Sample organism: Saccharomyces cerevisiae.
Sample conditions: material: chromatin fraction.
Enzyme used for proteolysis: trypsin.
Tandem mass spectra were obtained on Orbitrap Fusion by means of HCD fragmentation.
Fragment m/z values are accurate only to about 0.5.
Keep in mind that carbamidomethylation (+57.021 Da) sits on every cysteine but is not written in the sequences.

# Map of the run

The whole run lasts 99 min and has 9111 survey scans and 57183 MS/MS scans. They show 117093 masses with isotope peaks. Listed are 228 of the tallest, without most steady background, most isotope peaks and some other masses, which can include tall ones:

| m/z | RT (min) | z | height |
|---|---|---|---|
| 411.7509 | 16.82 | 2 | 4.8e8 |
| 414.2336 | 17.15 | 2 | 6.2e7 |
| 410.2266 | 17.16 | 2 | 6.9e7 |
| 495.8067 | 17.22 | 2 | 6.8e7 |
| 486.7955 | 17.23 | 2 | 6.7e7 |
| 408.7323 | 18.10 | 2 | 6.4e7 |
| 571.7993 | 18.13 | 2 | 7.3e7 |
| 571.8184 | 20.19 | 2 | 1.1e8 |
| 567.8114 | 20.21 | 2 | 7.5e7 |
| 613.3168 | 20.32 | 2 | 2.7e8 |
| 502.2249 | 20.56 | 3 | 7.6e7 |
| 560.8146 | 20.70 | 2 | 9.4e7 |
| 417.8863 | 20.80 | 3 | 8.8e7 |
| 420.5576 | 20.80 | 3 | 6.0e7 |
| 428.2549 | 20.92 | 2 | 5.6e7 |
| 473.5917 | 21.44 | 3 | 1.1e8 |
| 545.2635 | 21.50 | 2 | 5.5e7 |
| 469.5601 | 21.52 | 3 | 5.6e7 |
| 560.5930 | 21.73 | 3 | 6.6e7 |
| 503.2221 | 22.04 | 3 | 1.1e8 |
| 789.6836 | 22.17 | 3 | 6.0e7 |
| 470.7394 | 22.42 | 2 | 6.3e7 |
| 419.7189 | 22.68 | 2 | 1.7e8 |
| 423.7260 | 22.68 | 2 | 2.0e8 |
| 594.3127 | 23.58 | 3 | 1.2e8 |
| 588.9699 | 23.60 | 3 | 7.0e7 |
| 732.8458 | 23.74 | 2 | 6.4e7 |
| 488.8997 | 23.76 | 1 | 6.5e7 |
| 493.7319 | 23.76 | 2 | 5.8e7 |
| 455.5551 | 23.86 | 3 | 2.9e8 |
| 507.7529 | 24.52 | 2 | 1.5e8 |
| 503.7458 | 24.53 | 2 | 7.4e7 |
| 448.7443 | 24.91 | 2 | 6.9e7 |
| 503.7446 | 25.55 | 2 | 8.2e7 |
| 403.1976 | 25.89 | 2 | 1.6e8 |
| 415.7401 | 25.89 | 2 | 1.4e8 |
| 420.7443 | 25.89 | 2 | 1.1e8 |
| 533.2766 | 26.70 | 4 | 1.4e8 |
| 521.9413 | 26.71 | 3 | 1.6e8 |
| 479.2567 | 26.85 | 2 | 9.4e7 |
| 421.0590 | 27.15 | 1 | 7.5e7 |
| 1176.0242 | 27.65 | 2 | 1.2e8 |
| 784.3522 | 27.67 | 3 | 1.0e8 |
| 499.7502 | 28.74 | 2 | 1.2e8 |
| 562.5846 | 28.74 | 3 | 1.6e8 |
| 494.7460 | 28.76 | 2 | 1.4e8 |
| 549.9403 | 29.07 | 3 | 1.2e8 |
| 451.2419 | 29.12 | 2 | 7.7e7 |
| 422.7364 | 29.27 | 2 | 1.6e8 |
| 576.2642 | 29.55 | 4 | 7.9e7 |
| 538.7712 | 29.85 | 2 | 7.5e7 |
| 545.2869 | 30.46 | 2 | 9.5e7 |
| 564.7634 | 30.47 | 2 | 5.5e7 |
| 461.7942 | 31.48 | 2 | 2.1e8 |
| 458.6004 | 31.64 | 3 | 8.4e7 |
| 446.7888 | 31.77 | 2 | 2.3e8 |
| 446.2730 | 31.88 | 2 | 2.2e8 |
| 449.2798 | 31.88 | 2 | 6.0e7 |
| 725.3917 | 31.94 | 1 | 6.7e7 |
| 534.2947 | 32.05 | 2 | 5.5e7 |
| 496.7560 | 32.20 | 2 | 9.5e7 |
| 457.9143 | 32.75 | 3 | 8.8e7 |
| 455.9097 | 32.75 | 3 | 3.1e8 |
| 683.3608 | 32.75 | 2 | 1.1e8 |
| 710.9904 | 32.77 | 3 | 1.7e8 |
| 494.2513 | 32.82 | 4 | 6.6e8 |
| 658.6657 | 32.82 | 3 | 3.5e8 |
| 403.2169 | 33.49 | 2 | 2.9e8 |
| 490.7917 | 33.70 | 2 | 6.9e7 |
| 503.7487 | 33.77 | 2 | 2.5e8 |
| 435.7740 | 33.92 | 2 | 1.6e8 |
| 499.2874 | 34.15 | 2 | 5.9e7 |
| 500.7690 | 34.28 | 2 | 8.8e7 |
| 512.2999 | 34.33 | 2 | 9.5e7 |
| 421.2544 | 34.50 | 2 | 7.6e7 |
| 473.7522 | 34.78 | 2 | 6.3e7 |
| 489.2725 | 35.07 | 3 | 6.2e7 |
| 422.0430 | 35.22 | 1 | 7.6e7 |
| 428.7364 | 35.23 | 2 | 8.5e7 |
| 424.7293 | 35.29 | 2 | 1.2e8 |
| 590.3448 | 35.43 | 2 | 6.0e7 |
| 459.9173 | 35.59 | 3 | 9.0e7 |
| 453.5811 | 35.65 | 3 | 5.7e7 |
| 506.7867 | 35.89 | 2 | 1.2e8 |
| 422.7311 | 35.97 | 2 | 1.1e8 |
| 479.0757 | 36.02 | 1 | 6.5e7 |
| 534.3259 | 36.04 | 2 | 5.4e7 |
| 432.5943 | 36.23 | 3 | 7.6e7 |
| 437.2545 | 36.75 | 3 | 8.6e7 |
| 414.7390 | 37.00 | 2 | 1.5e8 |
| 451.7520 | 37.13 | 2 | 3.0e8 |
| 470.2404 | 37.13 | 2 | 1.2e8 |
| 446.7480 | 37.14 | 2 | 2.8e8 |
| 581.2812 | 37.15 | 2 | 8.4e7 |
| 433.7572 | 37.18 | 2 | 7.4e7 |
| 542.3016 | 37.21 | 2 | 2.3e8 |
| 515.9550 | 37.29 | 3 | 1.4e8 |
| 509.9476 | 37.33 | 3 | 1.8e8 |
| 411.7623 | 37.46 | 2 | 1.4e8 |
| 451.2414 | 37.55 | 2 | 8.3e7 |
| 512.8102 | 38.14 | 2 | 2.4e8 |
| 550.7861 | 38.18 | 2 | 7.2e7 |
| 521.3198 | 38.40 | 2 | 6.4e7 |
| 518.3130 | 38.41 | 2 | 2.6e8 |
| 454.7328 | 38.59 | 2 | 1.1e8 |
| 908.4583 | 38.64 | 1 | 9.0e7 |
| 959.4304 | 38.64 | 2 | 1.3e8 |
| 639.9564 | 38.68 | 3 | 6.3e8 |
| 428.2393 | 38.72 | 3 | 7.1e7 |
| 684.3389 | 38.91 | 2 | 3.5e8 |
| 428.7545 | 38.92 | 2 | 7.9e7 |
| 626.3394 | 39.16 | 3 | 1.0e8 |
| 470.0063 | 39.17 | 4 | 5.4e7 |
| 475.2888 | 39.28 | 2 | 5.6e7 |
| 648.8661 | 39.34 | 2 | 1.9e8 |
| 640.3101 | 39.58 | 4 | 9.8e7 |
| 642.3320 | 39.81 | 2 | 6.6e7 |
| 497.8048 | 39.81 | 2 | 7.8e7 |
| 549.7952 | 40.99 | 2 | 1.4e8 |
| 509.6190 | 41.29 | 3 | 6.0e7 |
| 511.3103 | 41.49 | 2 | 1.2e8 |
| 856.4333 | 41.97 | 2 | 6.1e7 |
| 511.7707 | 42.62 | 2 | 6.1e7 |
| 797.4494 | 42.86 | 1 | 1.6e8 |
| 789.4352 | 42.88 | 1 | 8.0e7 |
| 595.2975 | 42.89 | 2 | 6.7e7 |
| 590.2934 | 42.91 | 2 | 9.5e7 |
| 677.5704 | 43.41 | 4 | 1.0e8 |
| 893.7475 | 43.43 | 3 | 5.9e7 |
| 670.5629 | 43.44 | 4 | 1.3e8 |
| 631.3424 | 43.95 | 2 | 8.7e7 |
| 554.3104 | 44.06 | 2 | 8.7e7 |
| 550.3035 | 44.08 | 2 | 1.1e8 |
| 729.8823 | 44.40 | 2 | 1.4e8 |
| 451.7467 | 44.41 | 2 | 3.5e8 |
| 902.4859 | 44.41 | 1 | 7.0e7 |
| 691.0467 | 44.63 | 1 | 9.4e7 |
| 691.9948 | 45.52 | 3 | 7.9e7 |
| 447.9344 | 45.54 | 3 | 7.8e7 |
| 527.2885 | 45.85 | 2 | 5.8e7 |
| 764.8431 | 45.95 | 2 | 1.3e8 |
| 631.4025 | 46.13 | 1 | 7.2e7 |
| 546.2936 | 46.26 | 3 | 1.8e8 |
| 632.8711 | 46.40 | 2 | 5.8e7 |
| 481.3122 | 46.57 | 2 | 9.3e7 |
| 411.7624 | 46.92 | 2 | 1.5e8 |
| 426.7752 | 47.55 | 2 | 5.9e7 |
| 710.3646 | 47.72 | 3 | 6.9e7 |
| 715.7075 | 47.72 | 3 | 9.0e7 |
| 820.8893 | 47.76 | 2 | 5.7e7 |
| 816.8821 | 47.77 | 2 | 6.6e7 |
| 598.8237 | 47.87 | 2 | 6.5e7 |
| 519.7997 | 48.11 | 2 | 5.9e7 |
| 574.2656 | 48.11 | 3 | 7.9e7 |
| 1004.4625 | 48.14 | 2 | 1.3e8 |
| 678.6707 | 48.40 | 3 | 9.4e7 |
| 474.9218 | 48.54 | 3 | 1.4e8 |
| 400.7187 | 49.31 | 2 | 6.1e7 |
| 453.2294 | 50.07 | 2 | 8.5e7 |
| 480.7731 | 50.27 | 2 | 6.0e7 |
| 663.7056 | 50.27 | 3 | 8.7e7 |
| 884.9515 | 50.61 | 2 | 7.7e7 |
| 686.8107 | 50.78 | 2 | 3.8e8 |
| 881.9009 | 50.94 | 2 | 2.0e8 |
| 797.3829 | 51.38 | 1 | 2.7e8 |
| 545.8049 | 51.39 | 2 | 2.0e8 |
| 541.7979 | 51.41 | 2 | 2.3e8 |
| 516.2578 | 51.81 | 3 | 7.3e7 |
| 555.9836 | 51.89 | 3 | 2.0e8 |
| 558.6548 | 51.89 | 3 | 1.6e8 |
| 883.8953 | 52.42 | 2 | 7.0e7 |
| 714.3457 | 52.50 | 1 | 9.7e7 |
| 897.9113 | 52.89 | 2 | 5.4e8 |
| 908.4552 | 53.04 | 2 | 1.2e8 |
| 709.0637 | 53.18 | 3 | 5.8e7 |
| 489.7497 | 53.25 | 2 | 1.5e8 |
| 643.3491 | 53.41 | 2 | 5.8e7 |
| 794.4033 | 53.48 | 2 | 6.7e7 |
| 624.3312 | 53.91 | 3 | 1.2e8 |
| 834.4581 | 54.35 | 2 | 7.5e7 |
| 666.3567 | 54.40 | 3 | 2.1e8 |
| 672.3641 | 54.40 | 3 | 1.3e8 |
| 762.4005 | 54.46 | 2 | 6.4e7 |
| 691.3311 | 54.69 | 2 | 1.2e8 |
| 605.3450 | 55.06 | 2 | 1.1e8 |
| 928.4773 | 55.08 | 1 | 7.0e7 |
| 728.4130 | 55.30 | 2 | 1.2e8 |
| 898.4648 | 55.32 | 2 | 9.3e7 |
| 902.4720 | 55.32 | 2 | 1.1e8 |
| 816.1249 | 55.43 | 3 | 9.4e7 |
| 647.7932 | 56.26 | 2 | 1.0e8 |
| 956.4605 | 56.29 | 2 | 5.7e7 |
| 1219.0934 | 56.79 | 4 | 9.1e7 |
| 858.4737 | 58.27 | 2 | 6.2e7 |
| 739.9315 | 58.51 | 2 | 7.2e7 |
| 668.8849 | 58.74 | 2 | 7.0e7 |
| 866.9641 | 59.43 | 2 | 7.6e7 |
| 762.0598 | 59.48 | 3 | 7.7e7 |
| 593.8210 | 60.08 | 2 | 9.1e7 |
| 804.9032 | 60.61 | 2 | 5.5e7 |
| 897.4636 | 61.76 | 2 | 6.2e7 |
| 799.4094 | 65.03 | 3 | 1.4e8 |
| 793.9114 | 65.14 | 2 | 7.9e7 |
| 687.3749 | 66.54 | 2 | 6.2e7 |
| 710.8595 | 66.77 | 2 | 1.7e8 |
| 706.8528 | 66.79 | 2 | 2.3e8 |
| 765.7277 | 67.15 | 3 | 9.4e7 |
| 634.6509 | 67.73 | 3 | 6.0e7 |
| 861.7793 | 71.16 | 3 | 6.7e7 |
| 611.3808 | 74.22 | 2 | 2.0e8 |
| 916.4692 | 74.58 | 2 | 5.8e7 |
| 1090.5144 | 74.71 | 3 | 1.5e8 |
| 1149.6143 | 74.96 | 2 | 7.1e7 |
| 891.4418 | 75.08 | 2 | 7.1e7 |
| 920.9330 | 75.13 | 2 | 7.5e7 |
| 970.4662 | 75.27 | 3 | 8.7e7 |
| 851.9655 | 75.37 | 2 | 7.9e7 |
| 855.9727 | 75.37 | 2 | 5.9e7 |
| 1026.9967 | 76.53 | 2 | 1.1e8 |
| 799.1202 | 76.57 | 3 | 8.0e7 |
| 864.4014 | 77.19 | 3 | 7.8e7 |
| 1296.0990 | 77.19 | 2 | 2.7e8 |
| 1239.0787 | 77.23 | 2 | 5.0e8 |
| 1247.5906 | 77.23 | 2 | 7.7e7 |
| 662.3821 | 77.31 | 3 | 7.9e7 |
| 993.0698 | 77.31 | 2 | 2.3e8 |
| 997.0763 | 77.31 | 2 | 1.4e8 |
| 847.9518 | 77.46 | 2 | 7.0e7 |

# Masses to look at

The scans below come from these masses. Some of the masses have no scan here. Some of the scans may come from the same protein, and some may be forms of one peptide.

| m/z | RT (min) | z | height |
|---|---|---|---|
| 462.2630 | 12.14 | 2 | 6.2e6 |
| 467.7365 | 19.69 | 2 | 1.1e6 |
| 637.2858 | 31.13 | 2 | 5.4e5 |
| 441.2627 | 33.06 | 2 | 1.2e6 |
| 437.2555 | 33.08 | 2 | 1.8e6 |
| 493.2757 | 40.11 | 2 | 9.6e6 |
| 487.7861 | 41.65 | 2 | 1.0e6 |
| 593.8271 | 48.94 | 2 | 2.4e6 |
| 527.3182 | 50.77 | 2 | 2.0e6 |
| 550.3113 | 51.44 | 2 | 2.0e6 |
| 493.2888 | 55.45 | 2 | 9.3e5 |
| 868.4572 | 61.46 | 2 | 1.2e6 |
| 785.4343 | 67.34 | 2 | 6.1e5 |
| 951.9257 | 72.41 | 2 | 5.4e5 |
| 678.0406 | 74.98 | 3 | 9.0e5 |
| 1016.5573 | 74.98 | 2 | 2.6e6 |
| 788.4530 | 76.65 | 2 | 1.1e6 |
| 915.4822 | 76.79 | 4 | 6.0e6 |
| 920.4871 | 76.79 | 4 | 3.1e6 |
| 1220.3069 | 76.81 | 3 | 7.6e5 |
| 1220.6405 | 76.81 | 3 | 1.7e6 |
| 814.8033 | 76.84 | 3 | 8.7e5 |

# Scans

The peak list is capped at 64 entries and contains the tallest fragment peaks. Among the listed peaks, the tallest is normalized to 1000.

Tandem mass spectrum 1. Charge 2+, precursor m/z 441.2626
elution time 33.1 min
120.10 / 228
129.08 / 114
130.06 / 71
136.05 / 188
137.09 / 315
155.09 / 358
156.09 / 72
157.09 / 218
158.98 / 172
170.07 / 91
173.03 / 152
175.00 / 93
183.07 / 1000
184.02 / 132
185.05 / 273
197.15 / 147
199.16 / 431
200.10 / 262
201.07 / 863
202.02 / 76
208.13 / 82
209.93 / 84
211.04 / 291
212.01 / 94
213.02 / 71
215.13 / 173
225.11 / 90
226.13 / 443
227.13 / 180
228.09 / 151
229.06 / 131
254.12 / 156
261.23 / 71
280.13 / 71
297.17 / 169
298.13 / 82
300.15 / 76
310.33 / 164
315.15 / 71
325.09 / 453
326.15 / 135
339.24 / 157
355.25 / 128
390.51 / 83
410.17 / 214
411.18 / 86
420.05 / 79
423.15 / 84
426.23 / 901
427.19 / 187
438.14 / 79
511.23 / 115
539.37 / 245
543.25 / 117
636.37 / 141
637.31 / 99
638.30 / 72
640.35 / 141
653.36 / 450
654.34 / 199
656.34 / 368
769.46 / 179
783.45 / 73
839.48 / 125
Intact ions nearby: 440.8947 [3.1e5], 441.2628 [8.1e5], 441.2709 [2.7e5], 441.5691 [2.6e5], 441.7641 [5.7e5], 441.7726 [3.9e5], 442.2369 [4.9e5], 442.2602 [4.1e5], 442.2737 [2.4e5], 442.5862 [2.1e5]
Top candidate: EVNISLAK(+8.01) (prob. 99%)
Protein: Nucleolar pre-ribosomal-associated protein 1 (URB1, P34241)
Fragment matches: 155.09 (y1) | 226.13 (y2) | 339.24 (y3) | 426.23 (y4) | 539.37 (y5) | 653.36 (y6) | 229.06 (b2) | 543.25 (b5) | 656.34 (b6) | 137.09 (y1-H2O) | 208.13 (y2-H2O) | 261.23 (y5-H2O 2+) | 636.37 (y6-NH3) | 211.04 (b2-H2O) | 325.09 (b3-H2O) | 438.14 (b4-H2O) | 201.07 (a2) | 315.15 (a3) | 427.19 (y4 13C) | 654.34 (y6 13C)

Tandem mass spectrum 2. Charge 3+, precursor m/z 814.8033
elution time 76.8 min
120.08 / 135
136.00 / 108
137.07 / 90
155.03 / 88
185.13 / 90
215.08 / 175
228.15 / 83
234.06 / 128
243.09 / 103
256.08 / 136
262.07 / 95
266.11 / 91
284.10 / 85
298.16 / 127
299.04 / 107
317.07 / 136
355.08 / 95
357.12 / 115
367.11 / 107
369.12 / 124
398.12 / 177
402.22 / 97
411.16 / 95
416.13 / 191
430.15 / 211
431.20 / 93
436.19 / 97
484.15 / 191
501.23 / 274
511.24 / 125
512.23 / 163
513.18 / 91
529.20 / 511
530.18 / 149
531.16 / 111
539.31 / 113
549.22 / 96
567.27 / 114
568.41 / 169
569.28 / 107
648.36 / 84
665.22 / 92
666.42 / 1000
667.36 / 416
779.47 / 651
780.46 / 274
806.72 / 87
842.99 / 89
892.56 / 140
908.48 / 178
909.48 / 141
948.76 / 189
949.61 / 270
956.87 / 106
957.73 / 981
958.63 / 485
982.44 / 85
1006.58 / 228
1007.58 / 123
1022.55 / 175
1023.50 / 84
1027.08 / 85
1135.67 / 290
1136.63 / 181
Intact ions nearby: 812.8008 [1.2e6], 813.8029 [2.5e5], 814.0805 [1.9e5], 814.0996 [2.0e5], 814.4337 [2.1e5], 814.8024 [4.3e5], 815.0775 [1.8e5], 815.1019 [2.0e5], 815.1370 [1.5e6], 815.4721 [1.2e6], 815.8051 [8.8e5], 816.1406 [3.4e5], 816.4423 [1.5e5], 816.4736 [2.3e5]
Top candidate: VDSNIPPATSLVIENILPSLLTK(+8.01) (prob. 99%)
Protein: Nucleolar pre-ribosomal-associated protein 1 (URB1, P34241)
Fragment matches: 155.03 (y1) | 256.08 (y2) | 369.12 (y3) | 185.13 (y3 2+) | 666.42 (y6) | 779.47 (y7) | 892.56 (y8) | 1006.58 (y9) | 1135.67 (y10) | 568.41 (y10 2+) | 957.73 (y18 2+) | 215.08 (b2) | 416.13 (b4) | 529.20 (b5) | 982.44 (b10) | 648.36 (y6-H2O) | 284.10 (b3-H2O) | 398.12 (b4-H2O) | 511.24 (b5-H2O) | 512.23 (b5-NH3) | 539.31 (b11-H2O 2+) | 501.23 (a5) | 530.18 (b5 13C) | 667.36 (y6 13C) | 780.46 (y7 13C) | 1007.58 (y9 13C) | 1136.63 (y10 13C)

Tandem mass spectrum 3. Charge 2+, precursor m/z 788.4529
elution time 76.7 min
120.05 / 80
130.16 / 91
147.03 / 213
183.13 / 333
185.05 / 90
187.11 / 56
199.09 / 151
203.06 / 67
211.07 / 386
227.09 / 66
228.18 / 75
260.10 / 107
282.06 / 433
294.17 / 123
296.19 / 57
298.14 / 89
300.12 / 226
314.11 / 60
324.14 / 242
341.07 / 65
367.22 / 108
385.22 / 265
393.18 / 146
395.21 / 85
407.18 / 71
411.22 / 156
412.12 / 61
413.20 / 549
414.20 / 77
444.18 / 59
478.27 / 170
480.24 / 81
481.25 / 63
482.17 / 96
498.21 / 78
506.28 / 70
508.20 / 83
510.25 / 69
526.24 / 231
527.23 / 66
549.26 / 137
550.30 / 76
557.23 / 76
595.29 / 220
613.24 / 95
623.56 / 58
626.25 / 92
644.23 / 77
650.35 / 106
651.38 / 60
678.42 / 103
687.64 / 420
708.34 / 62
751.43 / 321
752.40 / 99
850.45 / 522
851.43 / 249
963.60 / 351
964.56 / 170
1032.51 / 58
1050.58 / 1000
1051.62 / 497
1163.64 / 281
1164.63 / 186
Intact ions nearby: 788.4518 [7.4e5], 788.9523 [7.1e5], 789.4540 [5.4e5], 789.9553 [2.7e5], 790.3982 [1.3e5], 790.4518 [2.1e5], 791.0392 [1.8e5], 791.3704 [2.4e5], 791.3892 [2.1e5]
Top candidate: DSPLLSIVTTAALFK (prob. 99%)
Protein: Nucleolar pre-ribosomal-associated protein 1 (URB1, P34241)
Fragment matches: 147.03 (y1) | 294.17 (y2) | 407.18 (y3) | 478.27 (y4) | 549.26 (y5) | 650.35 (y6) | 751.43 (y7) | 850.45 (y8) | 963.60 (y9) | 482.17 (y9 2+) | 1050.58 (y10) | 1163.64 (y11) | 687.64 (y13 2+) | 203.06 (b2) | 300.12 (b3) | 413.20 (b4) | 526.24 (b5) | 613.24 (b6) | 367.22 (y7-H2O 2+) | 1032.51 (y10-H2O) | 678.42 (y13-H2O 2+) | 185.05 (b2-H2O) | 282.06 (b3-H2O) | 395.21 (b4-H2O) | 508.20 (b5-H2O) | 595.29 (b6-H2O) | 708.34 (b7-H2O) | 385.22 (a4) | 498.21 (a5) | 120.05 (F immonium) | 414.20 (b4 13C) | 527.23 (b5 13C) | 752.40 (y7 13C) | 851.43 (y8 13C) | 964.56 (y9 13C) | 1051.62 (y10 13C) | 1164.63 (y11 13C)

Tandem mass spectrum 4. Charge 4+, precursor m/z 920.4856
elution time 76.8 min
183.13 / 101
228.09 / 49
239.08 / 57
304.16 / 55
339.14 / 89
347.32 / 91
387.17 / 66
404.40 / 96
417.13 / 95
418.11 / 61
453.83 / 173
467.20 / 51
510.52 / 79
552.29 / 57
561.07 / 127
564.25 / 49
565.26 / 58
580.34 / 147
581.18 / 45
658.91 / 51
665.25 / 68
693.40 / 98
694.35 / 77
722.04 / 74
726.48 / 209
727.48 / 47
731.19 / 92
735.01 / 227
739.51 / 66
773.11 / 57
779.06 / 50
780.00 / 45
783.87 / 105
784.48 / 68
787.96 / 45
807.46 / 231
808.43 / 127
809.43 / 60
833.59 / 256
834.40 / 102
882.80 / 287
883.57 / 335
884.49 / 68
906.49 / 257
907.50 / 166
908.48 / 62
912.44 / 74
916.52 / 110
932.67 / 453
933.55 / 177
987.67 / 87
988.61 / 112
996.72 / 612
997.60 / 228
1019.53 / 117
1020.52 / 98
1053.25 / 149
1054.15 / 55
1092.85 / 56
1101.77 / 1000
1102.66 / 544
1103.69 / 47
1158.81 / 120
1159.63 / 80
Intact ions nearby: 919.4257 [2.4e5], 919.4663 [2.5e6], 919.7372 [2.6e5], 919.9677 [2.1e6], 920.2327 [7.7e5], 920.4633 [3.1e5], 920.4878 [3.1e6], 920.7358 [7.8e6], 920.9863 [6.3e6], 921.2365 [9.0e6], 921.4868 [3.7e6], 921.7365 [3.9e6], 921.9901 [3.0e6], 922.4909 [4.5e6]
Top candidate: HTLDIINVLTDQNPIQVVVDAITNTGPR(+10.01)EDTTR(+10.01) (prob. 99%)
Protein: Small ribosomal subunit protein uS7 (RPS5, P26783)
Fragment matches: 387.17 (y3) | 726.48 (y13 2+) | 783.87 (y14 2+) | 833.59 (y15 2+) | 882.80 (y16 2+) | 932.67 (y17 2+) | 996.72 (y18 2+) | 1053.25 (y19 2+) | 1101.77 (y20 2+) | 735.01 (y20 3+) | 1158.81 (y21 2+) | 239.08 (b2) | 467.20 (b4) | 580.34 (b5) | 693.40 (b6) | 347.32 (b6 2+) | 807.46 (b7) | 404.40 (b7 2+) | 906.49 (b8) | 453.83 (b8 2+) | 1019.53 (b9) | 510.52 (b9 2+) | 561.07 (b10 2+) | 739.51 (b13 2+) | 787.96 (b14 2+) | 987.67 (y18-H2O 2+) | 581.18 (b5 13C) | 808.43 (b7 13C) | 907.50 (b8 13C)

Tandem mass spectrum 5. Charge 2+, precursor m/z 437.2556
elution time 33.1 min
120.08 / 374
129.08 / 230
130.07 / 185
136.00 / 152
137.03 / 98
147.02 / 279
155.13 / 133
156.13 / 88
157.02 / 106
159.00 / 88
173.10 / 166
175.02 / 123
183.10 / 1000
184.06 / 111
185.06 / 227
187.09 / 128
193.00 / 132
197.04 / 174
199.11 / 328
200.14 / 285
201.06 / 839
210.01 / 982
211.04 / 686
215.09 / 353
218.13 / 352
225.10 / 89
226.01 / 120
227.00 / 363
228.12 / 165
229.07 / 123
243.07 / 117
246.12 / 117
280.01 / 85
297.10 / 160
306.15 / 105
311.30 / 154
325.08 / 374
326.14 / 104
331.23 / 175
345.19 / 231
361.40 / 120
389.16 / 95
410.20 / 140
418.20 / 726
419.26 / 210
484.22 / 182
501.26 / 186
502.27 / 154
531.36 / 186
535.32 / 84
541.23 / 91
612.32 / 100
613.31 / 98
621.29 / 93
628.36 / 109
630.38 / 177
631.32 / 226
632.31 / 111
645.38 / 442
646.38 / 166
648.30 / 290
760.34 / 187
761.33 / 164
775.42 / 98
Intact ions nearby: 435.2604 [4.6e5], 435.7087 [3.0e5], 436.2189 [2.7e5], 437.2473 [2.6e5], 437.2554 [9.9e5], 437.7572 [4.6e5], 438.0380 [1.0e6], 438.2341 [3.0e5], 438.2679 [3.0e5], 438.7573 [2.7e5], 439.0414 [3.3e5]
Compared with scan 1, this peptide measures about 8.01 Da lighter. Recurring here: scan 1's b2. Shifted by that mass: that scan's y1 to 147.02, y2 to 218.13, y3 to 331.23, y4 to 418.20, y5 to 531.36.
Top candidate: EVNISLAK (prob. 99%)
Protein: Nucleolar pre-ribosomal-associated protein 1 (URB1, P34241)
Fragment matches: 147.02 (y1) | 218.13 (y2) | 331.23 (y3) | 418.20 (y4) | 210.01 (y4 2+) | 531.36 (y5) | 645.38 (y6) | 229.07 (b2) | 129.08 (y1-H2O) | 325.08 (b3-H2O) | 201.06 (a2) | 628.36 (y6-NH3 or a6) | 419.26 (y4 13C) | 646.38 (y6 13C)

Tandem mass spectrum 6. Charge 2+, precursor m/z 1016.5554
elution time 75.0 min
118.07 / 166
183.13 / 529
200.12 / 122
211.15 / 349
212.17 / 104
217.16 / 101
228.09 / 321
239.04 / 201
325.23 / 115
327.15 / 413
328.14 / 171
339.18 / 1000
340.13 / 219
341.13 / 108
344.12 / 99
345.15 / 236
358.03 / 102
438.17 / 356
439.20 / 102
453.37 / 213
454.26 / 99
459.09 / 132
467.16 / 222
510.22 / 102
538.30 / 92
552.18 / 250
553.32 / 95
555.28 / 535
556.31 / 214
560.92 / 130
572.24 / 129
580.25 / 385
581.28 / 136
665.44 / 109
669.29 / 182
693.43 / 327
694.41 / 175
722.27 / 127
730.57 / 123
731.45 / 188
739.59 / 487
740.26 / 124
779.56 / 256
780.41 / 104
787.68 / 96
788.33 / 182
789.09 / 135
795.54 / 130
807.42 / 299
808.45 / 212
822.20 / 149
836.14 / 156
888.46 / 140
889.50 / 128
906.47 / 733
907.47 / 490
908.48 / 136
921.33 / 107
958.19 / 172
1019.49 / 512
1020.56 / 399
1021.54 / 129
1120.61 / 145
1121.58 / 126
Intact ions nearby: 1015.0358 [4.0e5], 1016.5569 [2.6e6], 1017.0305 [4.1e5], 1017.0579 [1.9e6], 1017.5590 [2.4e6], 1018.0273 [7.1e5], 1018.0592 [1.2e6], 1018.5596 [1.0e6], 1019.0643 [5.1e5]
Relative to scan 4, this peptide measures about 1646.82 Da lighter. Shared peaks include scan 4's b4, b5, b6, b7, b8, b9, b10 2+ and b13 2+.
Top candidate: HTLDIINVLTDQNPIQVV (prob. 99%)
Protein: Small ribosomal subunit protein uS7 (RPS5, P26783)
Fragment matches: 118.07 (y1) | 217.16 (y2) | 345.15 (y3) | 555.28 (y5) | 669.29 (y6) | 239.04 (b2) | 467.16 (b4) | 580.25 (b5) | 693.43 (b6) | 807.42 (b7) | 906.47 (b8) | 1019.49 (b9) | 1120.61 (b10) | 560.92 (b10 2+) | 739.59 (b13 2+) | 327.15 (y3-H2O) | 538.30 (y5-NH3) | 888.46 (b8-H2O) | 211.15 (a2) | 665.44 (a6) | 556.31 (y5 13C) | 581.28 (b5 13C) | 694.41 (b6 13C) | 907.47 (b8 13C) | 1020.56 (b9 13C) | 1121.58 (b10 13C)

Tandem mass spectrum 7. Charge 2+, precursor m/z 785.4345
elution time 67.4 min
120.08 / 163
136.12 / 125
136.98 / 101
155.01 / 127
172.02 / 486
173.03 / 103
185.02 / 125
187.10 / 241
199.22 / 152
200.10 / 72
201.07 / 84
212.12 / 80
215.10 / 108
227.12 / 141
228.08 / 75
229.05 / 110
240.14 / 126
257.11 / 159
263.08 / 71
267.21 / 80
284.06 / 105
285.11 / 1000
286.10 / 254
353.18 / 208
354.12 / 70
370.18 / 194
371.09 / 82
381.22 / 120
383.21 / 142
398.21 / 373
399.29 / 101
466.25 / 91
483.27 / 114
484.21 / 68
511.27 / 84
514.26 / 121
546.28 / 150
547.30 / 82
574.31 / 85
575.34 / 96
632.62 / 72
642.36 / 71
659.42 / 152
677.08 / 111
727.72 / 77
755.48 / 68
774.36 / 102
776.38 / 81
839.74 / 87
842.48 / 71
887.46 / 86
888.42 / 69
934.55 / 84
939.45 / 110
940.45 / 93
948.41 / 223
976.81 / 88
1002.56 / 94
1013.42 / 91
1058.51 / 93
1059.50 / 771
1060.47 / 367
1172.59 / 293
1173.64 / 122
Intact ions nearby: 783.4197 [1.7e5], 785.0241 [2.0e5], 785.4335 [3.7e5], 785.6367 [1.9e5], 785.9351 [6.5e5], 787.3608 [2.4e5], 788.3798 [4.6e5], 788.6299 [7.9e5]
Top candidate: GNLLIGDLDLYVEK(+8.01) (prob. 99%)
Protein: Protein ERP5 (ERP5, P38819)
Fragment matches: 284.06 (y2) | 383.21 (y3) | 546.28 (y4) | 659.42 (y5) | 774.36 (y6) | 887.46 (y7) | 1002.56 (y8) | 1059.50 (y9) | 1172.59 (y10) | 172.02 (b2) | 285.11 (b3) | 398.21 (b4) | 511.27 (b5) | 642.36 (y5-NH3) | 381.22 (b4-NH3) | 257.11 (a3) | 370.18 (a4) | 483.27 (a5) | 155.01 (b2-NH3 or y1) | 776.38 (parent-H2O 2+) | 136.12 (Y immonium) | 399.29 (b4 13C) | 1060.47 (y9 13C) | 1173.64 (y10 13C)

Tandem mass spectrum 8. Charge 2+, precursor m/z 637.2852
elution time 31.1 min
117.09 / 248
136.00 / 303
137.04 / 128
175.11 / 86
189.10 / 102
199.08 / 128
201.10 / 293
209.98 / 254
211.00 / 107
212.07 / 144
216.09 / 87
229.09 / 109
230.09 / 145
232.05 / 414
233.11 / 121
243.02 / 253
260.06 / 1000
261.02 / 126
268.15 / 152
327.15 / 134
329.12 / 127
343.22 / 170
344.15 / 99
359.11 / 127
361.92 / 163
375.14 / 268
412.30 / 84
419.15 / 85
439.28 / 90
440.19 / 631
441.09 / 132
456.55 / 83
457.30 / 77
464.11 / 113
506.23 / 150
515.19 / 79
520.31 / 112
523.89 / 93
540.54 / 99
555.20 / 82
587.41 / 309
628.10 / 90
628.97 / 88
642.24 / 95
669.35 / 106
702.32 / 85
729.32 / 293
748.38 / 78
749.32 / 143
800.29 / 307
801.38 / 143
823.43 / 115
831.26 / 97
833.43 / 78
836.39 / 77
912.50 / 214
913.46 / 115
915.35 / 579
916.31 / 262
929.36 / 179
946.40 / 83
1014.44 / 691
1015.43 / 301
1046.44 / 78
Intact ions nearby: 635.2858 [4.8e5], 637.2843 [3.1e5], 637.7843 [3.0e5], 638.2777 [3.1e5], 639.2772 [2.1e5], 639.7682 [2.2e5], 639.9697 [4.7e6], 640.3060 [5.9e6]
Top candidate: VCVDASSDPMGK(+8.01) (prob. 99%)
Protein: Nucleolar pre-ribosomal-associated protein 1 (URB1, P34241)
Fragment matches: 212.07 (y2) | 343.22 (y3) | 440.19 (y4) | 555.20 (y5) | 642.24 (y6) | 729.32 (y7) | 800.29 (y8) | 915.35 (y9) | 1014.44 (y10) | 260.06 (b2) | 359.11 (b3) | 232.05 (a2) | 628.10 (parent-H2O 2+) | 441.09 (y4 13C) | 801.38 (y8 13C) | 916.31 (y9 13C) | 1015.43 (y10 13C)

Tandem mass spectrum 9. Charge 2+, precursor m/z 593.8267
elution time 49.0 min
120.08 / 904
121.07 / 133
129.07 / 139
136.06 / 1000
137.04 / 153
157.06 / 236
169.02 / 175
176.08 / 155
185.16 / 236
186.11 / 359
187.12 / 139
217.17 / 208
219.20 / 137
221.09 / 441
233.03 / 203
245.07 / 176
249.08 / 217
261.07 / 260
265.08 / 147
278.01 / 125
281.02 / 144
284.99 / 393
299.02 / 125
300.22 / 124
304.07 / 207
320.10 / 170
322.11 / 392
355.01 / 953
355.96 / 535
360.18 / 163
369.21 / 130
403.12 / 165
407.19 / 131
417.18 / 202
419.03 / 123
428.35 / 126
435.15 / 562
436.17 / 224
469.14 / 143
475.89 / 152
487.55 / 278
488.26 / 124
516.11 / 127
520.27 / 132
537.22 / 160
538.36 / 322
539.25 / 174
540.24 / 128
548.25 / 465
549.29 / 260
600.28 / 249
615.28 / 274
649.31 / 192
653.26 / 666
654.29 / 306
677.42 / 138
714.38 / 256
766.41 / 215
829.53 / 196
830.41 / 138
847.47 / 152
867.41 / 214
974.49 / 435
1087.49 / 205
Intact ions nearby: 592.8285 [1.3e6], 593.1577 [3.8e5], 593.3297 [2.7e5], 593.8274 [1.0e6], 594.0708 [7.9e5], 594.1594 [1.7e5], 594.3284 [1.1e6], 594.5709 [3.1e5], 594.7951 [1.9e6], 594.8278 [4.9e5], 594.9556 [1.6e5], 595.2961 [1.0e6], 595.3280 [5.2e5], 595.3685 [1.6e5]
Top candidate: VGYTLPSHIIS (prob. 99%)
Protein: Large ribosomal subunit protein uL4A (RPL4A, P10664) (or a close relative)
Fragment matches: 219.20 (y2) | 469.14 (y4) | 653.26 (y6) | 766.41 (y7) | 867.41 (y8) | 1087.49 (y10) | 157.06 (b2) | 320.10 (b3) | 403.12 (b4-H2O) | 129.07 (a2) | 516.11 (b5-H2O or y9 2+) | 136.06 (Y immonium) | 654.29 (y6 13C)

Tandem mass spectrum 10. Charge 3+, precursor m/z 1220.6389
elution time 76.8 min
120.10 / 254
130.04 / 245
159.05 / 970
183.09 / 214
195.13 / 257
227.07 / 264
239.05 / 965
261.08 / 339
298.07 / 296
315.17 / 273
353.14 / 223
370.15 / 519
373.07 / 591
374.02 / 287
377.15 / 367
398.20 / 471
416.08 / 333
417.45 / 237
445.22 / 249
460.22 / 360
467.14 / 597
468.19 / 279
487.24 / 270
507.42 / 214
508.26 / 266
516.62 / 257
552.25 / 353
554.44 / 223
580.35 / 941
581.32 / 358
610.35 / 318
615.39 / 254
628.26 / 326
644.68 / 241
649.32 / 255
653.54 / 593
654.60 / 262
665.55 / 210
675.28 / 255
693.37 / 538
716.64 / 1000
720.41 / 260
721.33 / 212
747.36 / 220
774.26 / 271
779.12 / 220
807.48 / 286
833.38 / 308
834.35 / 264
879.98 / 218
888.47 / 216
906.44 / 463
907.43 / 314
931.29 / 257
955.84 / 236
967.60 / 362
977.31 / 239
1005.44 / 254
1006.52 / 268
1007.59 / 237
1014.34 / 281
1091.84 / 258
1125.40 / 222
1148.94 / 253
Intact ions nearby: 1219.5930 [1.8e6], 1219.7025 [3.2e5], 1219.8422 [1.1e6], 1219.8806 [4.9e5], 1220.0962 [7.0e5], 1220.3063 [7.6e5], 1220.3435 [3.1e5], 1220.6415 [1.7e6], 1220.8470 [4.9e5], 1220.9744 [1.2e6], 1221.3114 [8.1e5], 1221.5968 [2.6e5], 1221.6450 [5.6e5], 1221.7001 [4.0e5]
Top candidate: HTLDIINVLTDQNPIQVVVDAITNTGPREDTTR at M+1 (prob. 80%) / HTLDIINVLTDQNPIQVVVDAITN(+0.98)TGPREDTTR (prob. 10%)
Protein: Small ribosomal subunit protein uS7 (RPS5, P26783)
Fragment matches for the first candidate: 377.15 (y3) | 931.29 (y8) | 1091.84 (y20 2+) | 1148.94 (y21 2+) | 239.05 (b2) | 120.10 (b2 2+) | 467.14 (b4) | 580.35 (b5) | 693.37 (b6) | 807.48 (b7) | 906.44 (b8) | 675.28 (b6-H2O) | 888.47 (b8-H2O) | 581.32 (b5 13C) | 907.43 (b8 13C)

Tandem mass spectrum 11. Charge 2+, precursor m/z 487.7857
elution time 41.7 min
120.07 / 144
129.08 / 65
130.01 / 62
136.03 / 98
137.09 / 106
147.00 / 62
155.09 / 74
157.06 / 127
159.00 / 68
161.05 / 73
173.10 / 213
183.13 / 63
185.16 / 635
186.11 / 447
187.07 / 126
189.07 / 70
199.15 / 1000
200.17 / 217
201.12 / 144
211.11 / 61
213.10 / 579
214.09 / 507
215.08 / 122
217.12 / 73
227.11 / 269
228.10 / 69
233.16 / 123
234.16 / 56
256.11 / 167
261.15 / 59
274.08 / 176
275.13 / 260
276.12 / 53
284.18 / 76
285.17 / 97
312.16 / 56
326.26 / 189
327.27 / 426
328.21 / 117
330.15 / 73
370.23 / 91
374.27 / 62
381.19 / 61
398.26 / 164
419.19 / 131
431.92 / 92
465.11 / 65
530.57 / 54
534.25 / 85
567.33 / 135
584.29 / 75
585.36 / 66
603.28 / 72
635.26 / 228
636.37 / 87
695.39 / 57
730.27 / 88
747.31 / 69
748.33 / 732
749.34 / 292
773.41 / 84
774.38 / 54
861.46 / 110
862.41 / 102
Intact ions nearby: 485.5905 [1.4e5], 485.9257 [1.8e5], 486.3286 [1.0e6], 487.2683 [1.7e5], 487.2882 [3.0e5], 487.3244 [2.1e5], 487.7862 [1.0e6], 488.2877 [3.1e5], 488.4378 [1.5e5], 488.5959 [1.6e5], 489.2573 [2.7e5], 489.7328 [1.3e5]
Top candidate: LILTDYTK(+8.01) (prob. 99%)
Protein: Nucleolar pre-ribosomal-associated protein 1 (URB1, P34241)
Fragment matches: 155.09 (y1) | 256.11 (y2) | 419.19 (y3) | 534.25 (y4) | 635.26 (y5) | 748.33 (y6) | 861.46 (y7) | 227.11 (b2) | 137.09 (y1-H2O) | 199.15 (a2) | 312.16 (a3) | 136.03 (Y immonium) | 636.37 (y5 13C) | 749.34 (y6 13C)

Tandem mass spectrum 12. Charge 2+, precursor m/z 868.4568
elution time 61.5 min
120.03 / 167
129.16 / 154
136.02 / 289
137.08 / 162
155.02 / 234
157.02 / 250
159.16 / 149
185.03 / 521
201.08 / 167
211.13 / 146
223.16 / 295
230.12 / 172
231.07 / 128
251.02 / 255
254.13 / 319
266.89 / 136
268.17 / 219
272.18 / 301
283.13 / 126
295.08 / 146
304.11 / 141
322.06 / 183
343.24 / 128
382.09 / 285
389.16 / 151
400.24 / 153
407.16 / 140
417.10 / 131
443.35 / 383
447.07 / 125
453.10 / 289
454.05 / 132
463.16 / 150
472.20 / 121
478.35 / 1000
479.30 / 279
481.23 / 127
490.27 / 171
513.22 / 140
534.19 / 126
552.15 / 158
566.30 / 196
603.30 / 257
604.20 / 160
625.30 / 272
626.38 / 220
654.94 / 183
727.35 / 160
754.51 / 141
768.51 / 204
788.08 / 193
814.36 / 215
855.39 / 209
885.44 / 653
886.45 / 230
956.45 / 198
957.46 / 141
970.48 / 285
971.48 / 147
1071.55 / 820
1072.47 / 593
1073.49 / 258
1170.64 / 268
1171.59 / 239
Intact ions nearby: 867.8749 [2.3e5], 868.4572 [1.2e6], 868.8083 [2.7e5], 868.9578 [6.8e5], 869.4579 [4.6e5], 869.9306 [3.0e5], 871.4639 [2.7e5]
Top candidate: IASYMVTDTEFPIIK(+8.01) (prob. 99%)
Protein: Nucleolar pre-ribosomal-associated protein 1 (URB1, P34241)
Fragment matches: 155.02 (y1) | 268.17 (y2) | 478.35 (y4) | 625.30 (y5) | 754.51 (y6) | 855.39 (y7) | 970.48 (y8) | 1071.55 (y9) | 1170.64 (y10) | 185.03 (b2) | 272.18 (b3) | 566.30 (b5) | 254.13 (b3-H2O) | 417.10 (b4-H2O) | 157.02 (a2) | 407.16 (a4) | 120.03 (F immonium) | 136.02 (Y immonium) | 479.30 (y4 13C) | 971.48 (y8 13C) | 1072.47 (y9 13C) | 1171.59 (y10 13C)

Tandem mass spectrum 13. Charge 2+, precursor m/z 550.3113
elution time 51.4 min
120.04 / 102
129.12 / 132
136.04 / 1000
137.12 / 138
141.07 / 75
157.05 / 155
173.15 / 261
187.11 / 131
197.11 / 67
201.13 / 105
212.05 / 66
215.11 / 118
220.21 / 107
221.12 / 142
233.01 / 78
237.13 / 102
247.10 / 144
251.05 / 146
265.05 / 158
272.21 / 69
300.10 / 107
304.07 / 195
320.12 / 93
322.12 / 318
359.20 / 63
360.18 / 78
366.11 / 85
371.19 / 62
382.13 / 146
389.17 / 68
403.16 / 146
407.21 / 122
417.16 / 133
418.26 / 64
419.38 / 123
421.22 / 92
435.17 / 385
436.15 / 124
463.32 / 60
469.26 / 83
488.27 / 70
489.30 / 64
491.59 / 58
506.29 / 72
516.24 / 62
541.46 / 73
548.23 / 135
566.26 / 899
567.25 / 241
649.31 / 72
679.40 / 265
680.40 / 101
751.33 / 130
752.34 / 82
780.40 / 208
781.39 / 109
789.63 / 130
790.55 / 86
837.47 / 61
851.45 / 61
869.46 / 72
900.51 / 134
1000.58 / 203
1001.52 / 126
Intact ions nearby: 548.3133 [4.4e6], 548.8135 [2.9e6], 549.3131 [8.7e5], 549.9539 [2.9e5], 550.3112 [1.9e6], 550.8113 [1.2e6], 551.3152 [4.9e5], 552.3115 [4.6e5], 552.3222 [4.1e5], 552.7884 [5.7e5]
Compared with scan 9, this peptide measures about 87.03 Da lighter. Recurring here: scan 9's b2 and b3. Moved by the same mass: that scan's y4 to 382.13 (y3 here), y6 to 566.26 (y5 here), y7 to 679.40 (y6 here), y8 to 780.40 (y7 here), y10 to 1000.58 (y9 here).
Top candidate: VGYTLPSHII (prob. 99%)
Protein: Large ribosomal subunit protein uL4A (RPL4A, P10664) (or a close relative)
Fragment matches: 382.13 (y3) | 469.26 (y4) | 566.26 (y5) | 679.40 (y6) | 780.40 (y7) | 1000.58 (y9) | 157.05 (b2) | 320.12 (b3) | 421.22 (b4) | 548.23 (y5-H2O) | 463.32 (y8-H2O 2+) | 403.16 (b4-H2O) | 516.24 (b5-H2O) | 837.47 (b8-H2O) | 129.12 (a2) | 506.29 (a5) | 541.46 (parent-H2O 2+) | 136.04 (Y immonium) | 567.25 (y5 13C) | 680.40 (y6 13C) | 781.39 (y7 13C) | 1001.52 (y9 13C)

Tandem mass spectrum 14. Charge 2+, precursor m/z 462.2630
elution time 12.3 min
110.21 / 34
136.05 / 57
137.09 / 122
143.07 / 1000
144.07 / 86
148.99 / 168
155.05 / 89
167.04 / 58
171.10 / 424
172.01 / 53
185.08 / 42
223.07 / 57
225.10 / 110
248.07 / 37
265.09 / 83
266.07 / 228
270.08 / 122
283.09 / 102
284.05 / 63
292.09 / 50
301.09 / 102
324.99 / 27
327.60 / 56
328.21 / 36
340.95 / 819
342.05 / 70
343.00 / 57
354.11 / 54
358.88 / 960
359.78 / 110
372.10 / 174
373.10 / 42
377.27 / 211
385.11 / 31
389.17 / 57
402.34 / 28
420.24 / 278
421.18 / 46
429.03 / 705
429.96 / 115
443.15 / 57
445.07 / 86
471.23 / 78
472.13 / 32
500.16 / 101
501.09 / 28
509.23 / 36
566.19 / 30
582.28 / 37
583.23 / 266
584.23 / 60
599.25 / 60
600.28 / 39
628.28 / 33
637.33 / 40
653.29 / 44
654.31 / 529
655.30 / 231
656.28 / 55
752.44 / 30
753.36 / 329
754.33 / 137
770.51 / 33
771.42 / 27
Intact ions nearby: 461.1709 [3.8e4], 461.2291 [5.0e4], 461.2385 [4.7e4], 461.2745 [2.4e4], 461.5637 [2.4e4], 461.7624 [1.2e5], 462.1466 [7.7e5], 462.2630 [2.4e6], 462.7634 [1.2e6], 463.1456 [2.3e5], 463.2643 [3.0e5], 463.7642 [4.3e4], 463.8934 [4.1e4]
Top candidate: GLVAYHQK(+8.01) (prob. 99%)
Protein: Small ribosomal subunit protein uS9A (RPS16A, P0CX51)
Fragment matches: 155.05 (y1) | 283.09 (y2) | 420.24 (y3) | 583.23 (y4) | 292.09 (y4 2+) | 654.31 (y5) | 327.60 (y5 2+) | 753.36 (y6) | 377.27 (y6 2+) | 171.10 (b2) | 270.08 (b3) | 137.09 (y1-H2O) | 265.09 (y2-H2O) | 266.07 (y2-NH3) | 566.19 (y4-NH3) | 637.33 (y5-NH3) | 143.07 (a2) | 136.05 (Y immonium) | 421.18 (y3 13C) | 584.23 (y4 13C) | 655.30 (y5 13C) | 754.33 (y6 13C)

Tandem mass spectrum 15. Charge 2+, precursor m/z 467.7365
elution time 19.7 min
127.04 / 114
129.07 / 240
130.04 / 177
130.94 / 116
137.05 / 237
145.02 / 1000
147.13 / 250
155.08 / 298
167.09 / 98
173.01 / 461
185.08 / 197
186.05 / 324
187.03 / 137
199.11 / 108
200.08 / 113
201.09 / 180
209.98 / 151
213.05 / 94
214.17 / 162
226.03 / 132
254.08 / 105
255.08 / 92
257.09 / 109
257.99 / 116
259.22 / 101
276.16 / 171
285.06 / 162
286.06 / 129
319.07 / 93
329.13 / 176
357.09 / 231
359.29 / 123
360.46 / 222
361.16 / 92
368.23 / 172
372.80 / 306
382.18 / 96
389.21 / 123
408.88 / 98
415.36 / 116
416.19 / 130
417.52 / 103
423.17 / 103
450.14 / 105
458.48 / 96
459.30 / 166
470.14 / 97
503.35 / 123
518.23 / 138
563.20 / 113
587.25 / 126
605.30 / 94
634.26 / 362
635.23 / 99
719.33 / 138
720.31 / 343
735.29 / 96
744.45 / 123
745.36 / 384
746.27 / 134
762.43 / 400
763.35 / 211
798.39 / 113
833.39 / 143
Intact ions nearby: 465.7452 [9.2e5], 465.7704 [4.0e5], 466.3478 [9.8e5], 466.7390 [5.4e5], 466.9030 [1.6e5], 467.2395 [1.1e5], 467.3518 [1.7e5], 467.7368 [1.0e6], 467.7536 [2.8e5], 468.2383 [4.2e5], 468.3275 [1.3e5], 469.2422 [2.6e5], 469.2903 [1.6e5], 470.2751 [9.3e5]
Top candidate: TAQMNLEK (prob. 99%)
Protein: Nucleolar pre-ribosomal-associated protein 1 (URB1, P34241)
Fragment matches: 147.13 (y1) | 276.16 (y2) | 389.21 (y3) | 503.35 (y4) | 634.26 (y5) | 762.43 (y6) | 833.39 (y7) | 173.01 (b2) | 129.07 (y1-H2O) | 745.36 (y6-NH3) | 372.80 (y6-H2O 2+) | 155.08 (b2-H2O) | 145.02 (a2) | 635.23 (y5 13C) | 746.27 (y6-NH3 13C) | 763.35 (y6 13C)

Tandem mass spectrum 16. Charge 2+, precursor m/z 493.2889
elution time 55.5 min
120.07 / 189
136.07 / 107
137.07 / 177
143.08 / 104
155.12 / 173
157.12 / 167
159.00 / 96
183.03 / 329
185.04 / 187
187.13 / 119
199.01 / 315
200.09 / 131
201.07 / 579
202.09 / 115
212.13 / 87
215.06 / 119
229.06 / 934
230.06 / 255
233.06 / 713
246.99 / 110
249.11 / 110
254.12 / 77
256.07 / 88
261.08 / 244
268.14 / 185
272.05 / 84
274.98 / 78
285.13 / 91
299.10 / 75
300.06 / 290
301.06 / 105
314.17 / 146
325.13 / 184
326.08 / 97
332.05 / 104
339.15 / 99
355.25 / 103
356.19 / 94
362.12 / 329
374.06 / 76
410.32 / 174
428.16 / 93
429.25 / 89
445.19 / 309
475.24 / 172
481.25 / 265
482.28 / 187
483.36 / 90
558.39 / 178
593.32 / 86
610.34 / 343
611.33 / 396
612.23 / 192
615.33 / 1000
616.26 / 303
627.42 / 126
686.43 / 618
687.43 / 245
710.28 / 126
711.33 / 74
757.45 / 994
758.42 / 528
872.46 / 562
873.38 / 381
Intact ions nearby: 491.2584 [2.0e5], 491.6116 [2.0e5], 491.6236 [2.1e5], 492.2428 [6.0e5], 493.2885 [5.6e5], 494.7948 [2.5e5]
Top candidate: LDAAGILFR(+10.01) (prob. 99%)
Protein: Nucleolar pre-ribosomal-associated protein 1 (URB1, P34241)
Fragment matches: 185.04 (y1) | 332.05 (y2) | 445.19 (y3) | 558.39 (y4) | 615.33 (y5) | 686.43 (y6) | 757.45 (y7) | 872.46 (y8) | 229.06 (b2) | 300.06 (b3) | 428.16 (b5) | 314.17 (y2-H2O) | 201.07 (a2) | 272.05 (a3) | 120.07 (F immonium) | 616.26 (y5 13C) | 687.43 (y6 13C) | 758.42 (y7 13C) | 873.38 (y8 13C)

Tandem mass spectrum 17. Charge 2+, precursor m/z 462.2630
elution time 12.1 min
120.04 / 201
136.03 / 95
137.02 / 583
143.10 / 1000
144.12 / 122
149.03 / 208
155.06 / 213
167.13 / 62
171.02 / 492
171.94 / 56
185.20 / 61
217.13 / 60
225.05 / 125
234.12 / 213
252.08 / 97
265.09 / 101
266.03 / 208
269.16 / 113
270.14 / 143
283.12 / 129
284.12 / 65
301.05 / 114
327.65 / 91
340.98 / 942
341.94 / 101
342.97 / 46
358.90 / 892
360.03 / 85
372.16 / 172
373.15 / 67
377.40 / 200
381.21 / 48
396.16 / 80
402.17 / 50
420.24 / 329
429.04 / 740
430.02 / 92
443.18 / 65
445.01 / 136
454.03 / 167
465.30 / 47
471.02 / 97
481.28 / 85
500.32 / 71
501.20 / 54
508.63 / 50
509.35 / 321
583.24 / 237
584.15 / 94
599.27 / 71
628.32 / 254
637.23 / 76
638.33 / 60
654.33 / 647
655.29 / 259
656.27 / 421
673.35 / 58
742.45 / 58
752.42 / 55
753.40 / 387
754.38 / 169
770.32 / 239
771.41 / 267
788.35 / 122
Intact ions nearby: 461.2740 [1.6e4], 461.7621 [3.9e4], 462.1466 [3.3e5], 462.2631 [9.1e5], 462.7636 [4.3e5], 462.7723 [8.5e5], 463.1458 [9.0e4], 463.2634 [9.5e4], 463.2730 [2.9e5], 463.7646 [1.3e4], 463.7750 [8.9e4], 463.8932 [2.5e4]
The same precursor as scan 14 and at about the same time. Shared peaks include scan 14's y1, y2, y3, y4, y5, y5 2+, y6 and y6 2+.
Top candidate: GLVAYHQK(+8.01) (prob. 99%)
Protein: Small ribosomal subunit protein uS9A (RPS16A, P0CX51)
Fragment matches: 155.06 (y1) | 283.12 (y2) | 420.24 (y3) | 583.24 (y4) | 654.33 (y5) | 327.65 (y5 2+) | 753.40 (y6) | 377.40 (y6 2+) | 171.02 (b2) | 270.14 (b3) | 137.02 (y1-H2O) | 265.09 (y2-H2O) | 402.17 (y3-H2O) | 637.23 (y5-NH3) | 252.08 (b3-H2O) | 752.42 (b7-NH3) | 143.10 (a2) | 136.03 (Y immonium) | 584.15 (y4 13C) | 655.29 (y5 13C) | 754.38 (y6 13C)

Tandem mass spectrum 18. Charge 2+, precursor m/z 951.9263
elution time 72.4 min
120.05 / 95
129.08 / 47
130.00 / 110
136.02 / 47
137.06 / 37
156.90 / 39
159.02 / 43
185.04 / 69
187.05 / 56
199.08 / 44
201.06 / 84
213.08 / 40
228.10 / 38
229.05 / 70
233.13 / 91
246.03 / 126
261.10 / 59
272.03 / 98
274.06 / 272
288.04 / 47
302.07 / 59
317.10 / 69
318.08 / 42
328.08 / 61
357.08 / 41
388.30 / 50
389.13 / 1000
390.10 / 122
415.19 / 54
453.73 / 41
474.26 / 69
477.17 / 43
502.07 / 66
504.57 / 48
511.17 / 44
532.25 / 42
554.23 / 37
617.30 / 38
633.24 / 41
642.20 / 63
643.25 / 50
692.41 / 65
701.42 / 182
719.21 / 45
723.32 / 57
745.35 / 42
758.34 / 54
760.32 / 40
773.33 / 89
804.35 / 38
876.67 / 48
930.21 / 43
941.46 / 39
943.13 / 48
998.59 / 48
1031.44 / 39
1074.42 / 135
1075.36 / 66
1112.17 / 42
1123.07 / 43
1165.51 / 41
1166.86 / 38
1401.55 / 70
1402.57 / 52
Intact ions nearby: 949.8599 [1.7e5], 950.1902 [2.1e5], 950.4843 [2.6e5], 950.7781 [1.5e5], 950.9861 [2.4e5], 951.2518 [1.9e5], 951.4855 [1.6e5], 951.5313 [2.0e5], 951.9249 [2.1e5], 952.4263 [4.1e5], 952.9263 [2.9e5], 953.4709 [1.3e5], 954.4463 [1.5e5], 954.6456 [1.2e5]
Top candidate: SWDIPMVSDVMMSYNK (prob. 99%)
Protein: Nucleolar pre-ribosomal-associated protein 1 (URB1, P34241)
Fragment matches: 261.10 (y2) | 511.17 (y4) | 642.20 (y5) | 773.33 (y6) | 1074.42 (y9) | 1401.55 (y12) | 701.42 (y12 2+) | 274.06 (b2) | 389.13 (b3) | 502.07 (b4) | 1031.44 (b9) | 129.08 (y1-H2O) | 130.00 (y1-NH3) | 246.03 (a2) | 474.26 (a4) | 136.02 (Y immonium) | 159.02 (W immonium) | 390.10 (b3 13C) | 1075.36 (y9 13C) | 1402.57 (y12 13C)

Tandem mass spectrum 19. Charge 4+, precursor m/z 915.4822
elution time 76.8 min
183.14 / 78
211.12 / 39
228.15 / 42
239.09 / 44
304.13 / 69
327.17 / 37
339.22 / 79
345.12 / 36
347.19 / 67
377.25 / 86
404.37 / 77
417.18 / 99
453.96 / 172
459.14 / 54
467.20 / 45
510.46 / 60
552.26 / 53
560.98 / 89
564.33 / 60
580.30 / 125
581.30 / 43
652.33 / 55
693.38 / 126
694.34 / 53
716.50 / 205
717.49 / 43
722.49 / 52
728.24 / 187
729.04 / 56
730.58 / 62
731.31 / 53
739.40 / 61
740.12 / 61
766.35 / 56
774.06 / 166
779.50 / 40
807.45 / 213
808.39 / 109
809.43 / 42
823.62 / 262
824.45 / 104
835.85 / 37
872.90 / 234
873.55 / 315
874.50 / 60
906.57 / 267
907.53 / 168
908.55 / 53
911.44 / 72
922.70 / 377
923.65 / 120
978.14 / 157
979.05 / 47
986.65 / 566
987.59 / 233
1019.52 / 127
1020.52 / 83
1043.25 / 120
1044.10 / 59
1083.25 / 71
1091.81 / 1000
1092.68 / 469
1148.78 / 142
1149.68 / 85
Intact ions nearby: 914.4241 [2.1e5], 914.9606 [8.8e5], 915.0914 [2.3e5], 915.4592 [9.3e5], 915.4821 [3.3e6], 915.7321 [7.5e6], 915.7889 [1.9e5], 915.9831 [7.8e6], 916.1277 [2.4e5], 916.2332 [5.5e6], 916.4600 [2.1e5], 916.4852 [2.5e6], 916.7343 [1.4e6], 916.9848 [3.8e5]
Compared with scan 4, the neutral mass is about 20.01 Da lighter. The peaks in common include that scan's b7, b7 2+, b8, b8 2+, b9, b9 2+, b10 2+ and b13 2+. Shifted by that mass, divided by the ion's charge: scan 4's y13 2+ to 716.50, y14 2+ to 774.06, y15 2+ to 823.62, y16 2+ to 872.90, y17 2+ to 922.70.
Top candidate: HTLDIINVLTDQNPIQVVVDAITNTGPREDTTR (prob. 99%)
Protein: Small ribosomal subunit protein uS7 (RPS5, P26783)
Fragment matches: 377.25 (y3) | 716.50 (y13 2+) | 774.06 (y14 2+) | 823.62 (y15 2+) | 872.90 (y16 2+) | 922.70 (y17 2+) | 986.65 (y18 2+) | 1043.25 (y19 2+) | 1091.81 (y20 2+) | 728.24 (y20 3+) | 1148.78 (y21 2+) | 239.09 (b2) | 467.20 (b4) | 580.30 (b5) | 693.38 (b6) | 347.19 (b6 2+) | 807.45 (b7) | 404.37 (b7 2+) | 906.57 (b8) | 453.96 (b8 2+) | 1019.52 (b9) | 510.46 (b9 2+) | 560.98 (b10 2+) | 739.40 (b13 2+) | 211.12 (a2) | 581.30 (b5 13C) | 694.34 (b6 13C) | 808.39 (b7 13C) | 907.53 (b8 13C) | 1020.52 (b9 13C)

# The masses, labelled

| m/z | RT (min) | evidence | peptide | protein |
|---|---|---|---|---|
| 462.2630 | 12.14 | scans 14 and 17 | GLVAYHQK(+8.01) | RPS16A |
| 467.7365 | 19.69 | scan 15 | TAQMNLEK | URB1 |
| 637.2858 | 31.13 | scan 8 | VCVDASSDPMGK(+8.01) | URB1 |
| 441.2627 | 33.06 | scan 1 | EVNISLAK(+8.01) | URB1 |
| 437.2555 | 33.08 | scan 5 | EVNISLAK | URB1 |
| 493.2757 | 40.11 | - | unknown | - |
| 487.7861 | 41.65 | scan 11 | LILTDYTK(+8.01) | URB1 |
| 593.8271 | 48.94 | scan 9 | VGYTLPSHIIS | RPL4A (or a close relative) |
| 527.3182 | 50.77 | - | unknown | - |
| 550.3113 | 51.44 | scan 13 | VGYTLPSHII | RPL4A (or a close relative) |
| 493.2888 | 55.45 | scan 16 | LDAAGILFR(+10.01) | URB1 |
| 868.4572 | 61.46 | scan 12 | IASYMVTDTEFPIIK(+8.01) | URB1 |
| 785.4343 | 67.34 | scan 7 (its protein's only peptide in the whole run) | GNLLIGDLDLYVEK(+8.01) | ERP5 (rests on one peptide) |
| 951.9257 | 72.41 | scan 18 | SWDIPMVSDVMMSYNK | URB1 |
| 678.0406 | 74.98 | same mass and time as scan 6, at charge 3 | HTLDIINVLTDQNPIQVV | RPS5 |
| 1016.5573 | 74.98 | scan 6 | HTLDIINVLTDQNPIQVV | RPS5 |
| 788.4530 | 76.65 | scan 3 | DSPLLSIVTTAALFK | URB1 |
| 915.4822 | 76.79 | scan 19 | HTLDIINVLTDQNPIQVVVDAITNTGPREDTTR | RPS5 |
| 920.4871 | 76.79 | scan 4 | HTLDIINVLTDQNPIQVVVDAITNTGPR(+10.01)EDTTR(+10.01) | RPS5 |
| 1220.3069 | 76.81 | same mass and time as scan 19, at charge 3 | HTLDIINVLTDQNPIQVVVDAITNTGPREDTTR | RPS5 |
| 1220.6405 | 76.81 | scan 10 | HTLDIINVLTDQNPIQVVVDAITNTGPREDTTR at M+1 (uncertain) | RPS5 |
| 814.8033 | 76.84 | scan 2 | VDSNIPPATSLVIENILPSLLTK(+8.01) | URB1 |

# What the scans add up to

- Scans 1, 2, 3, 5, 8, 11, 12, 15, 16 and 18: 9 peptides of Nucleolar pre-ribosomal-associated protein 1 (URB1, P34241). These scans cover residues 109-116, 410-432, 791-799, 826-840, 981-988, 995-1006, 1052-1066, 1492-1499 and 1578-1593 of its 1764 residues.
- Scans 4, 6, 10 and 19: 2 peptides of Small ribosomal subunit protein uS7 (RPS5, P26783). These scans cover residues 116-148 of its 225 residues.
- Scans 9 and 13: 2 peptides of Large ribosomal subunit protein uL4A (RPL4A, P10664). These scans cover residues 272-282 of its 362 residues. Each could also come from a close relative.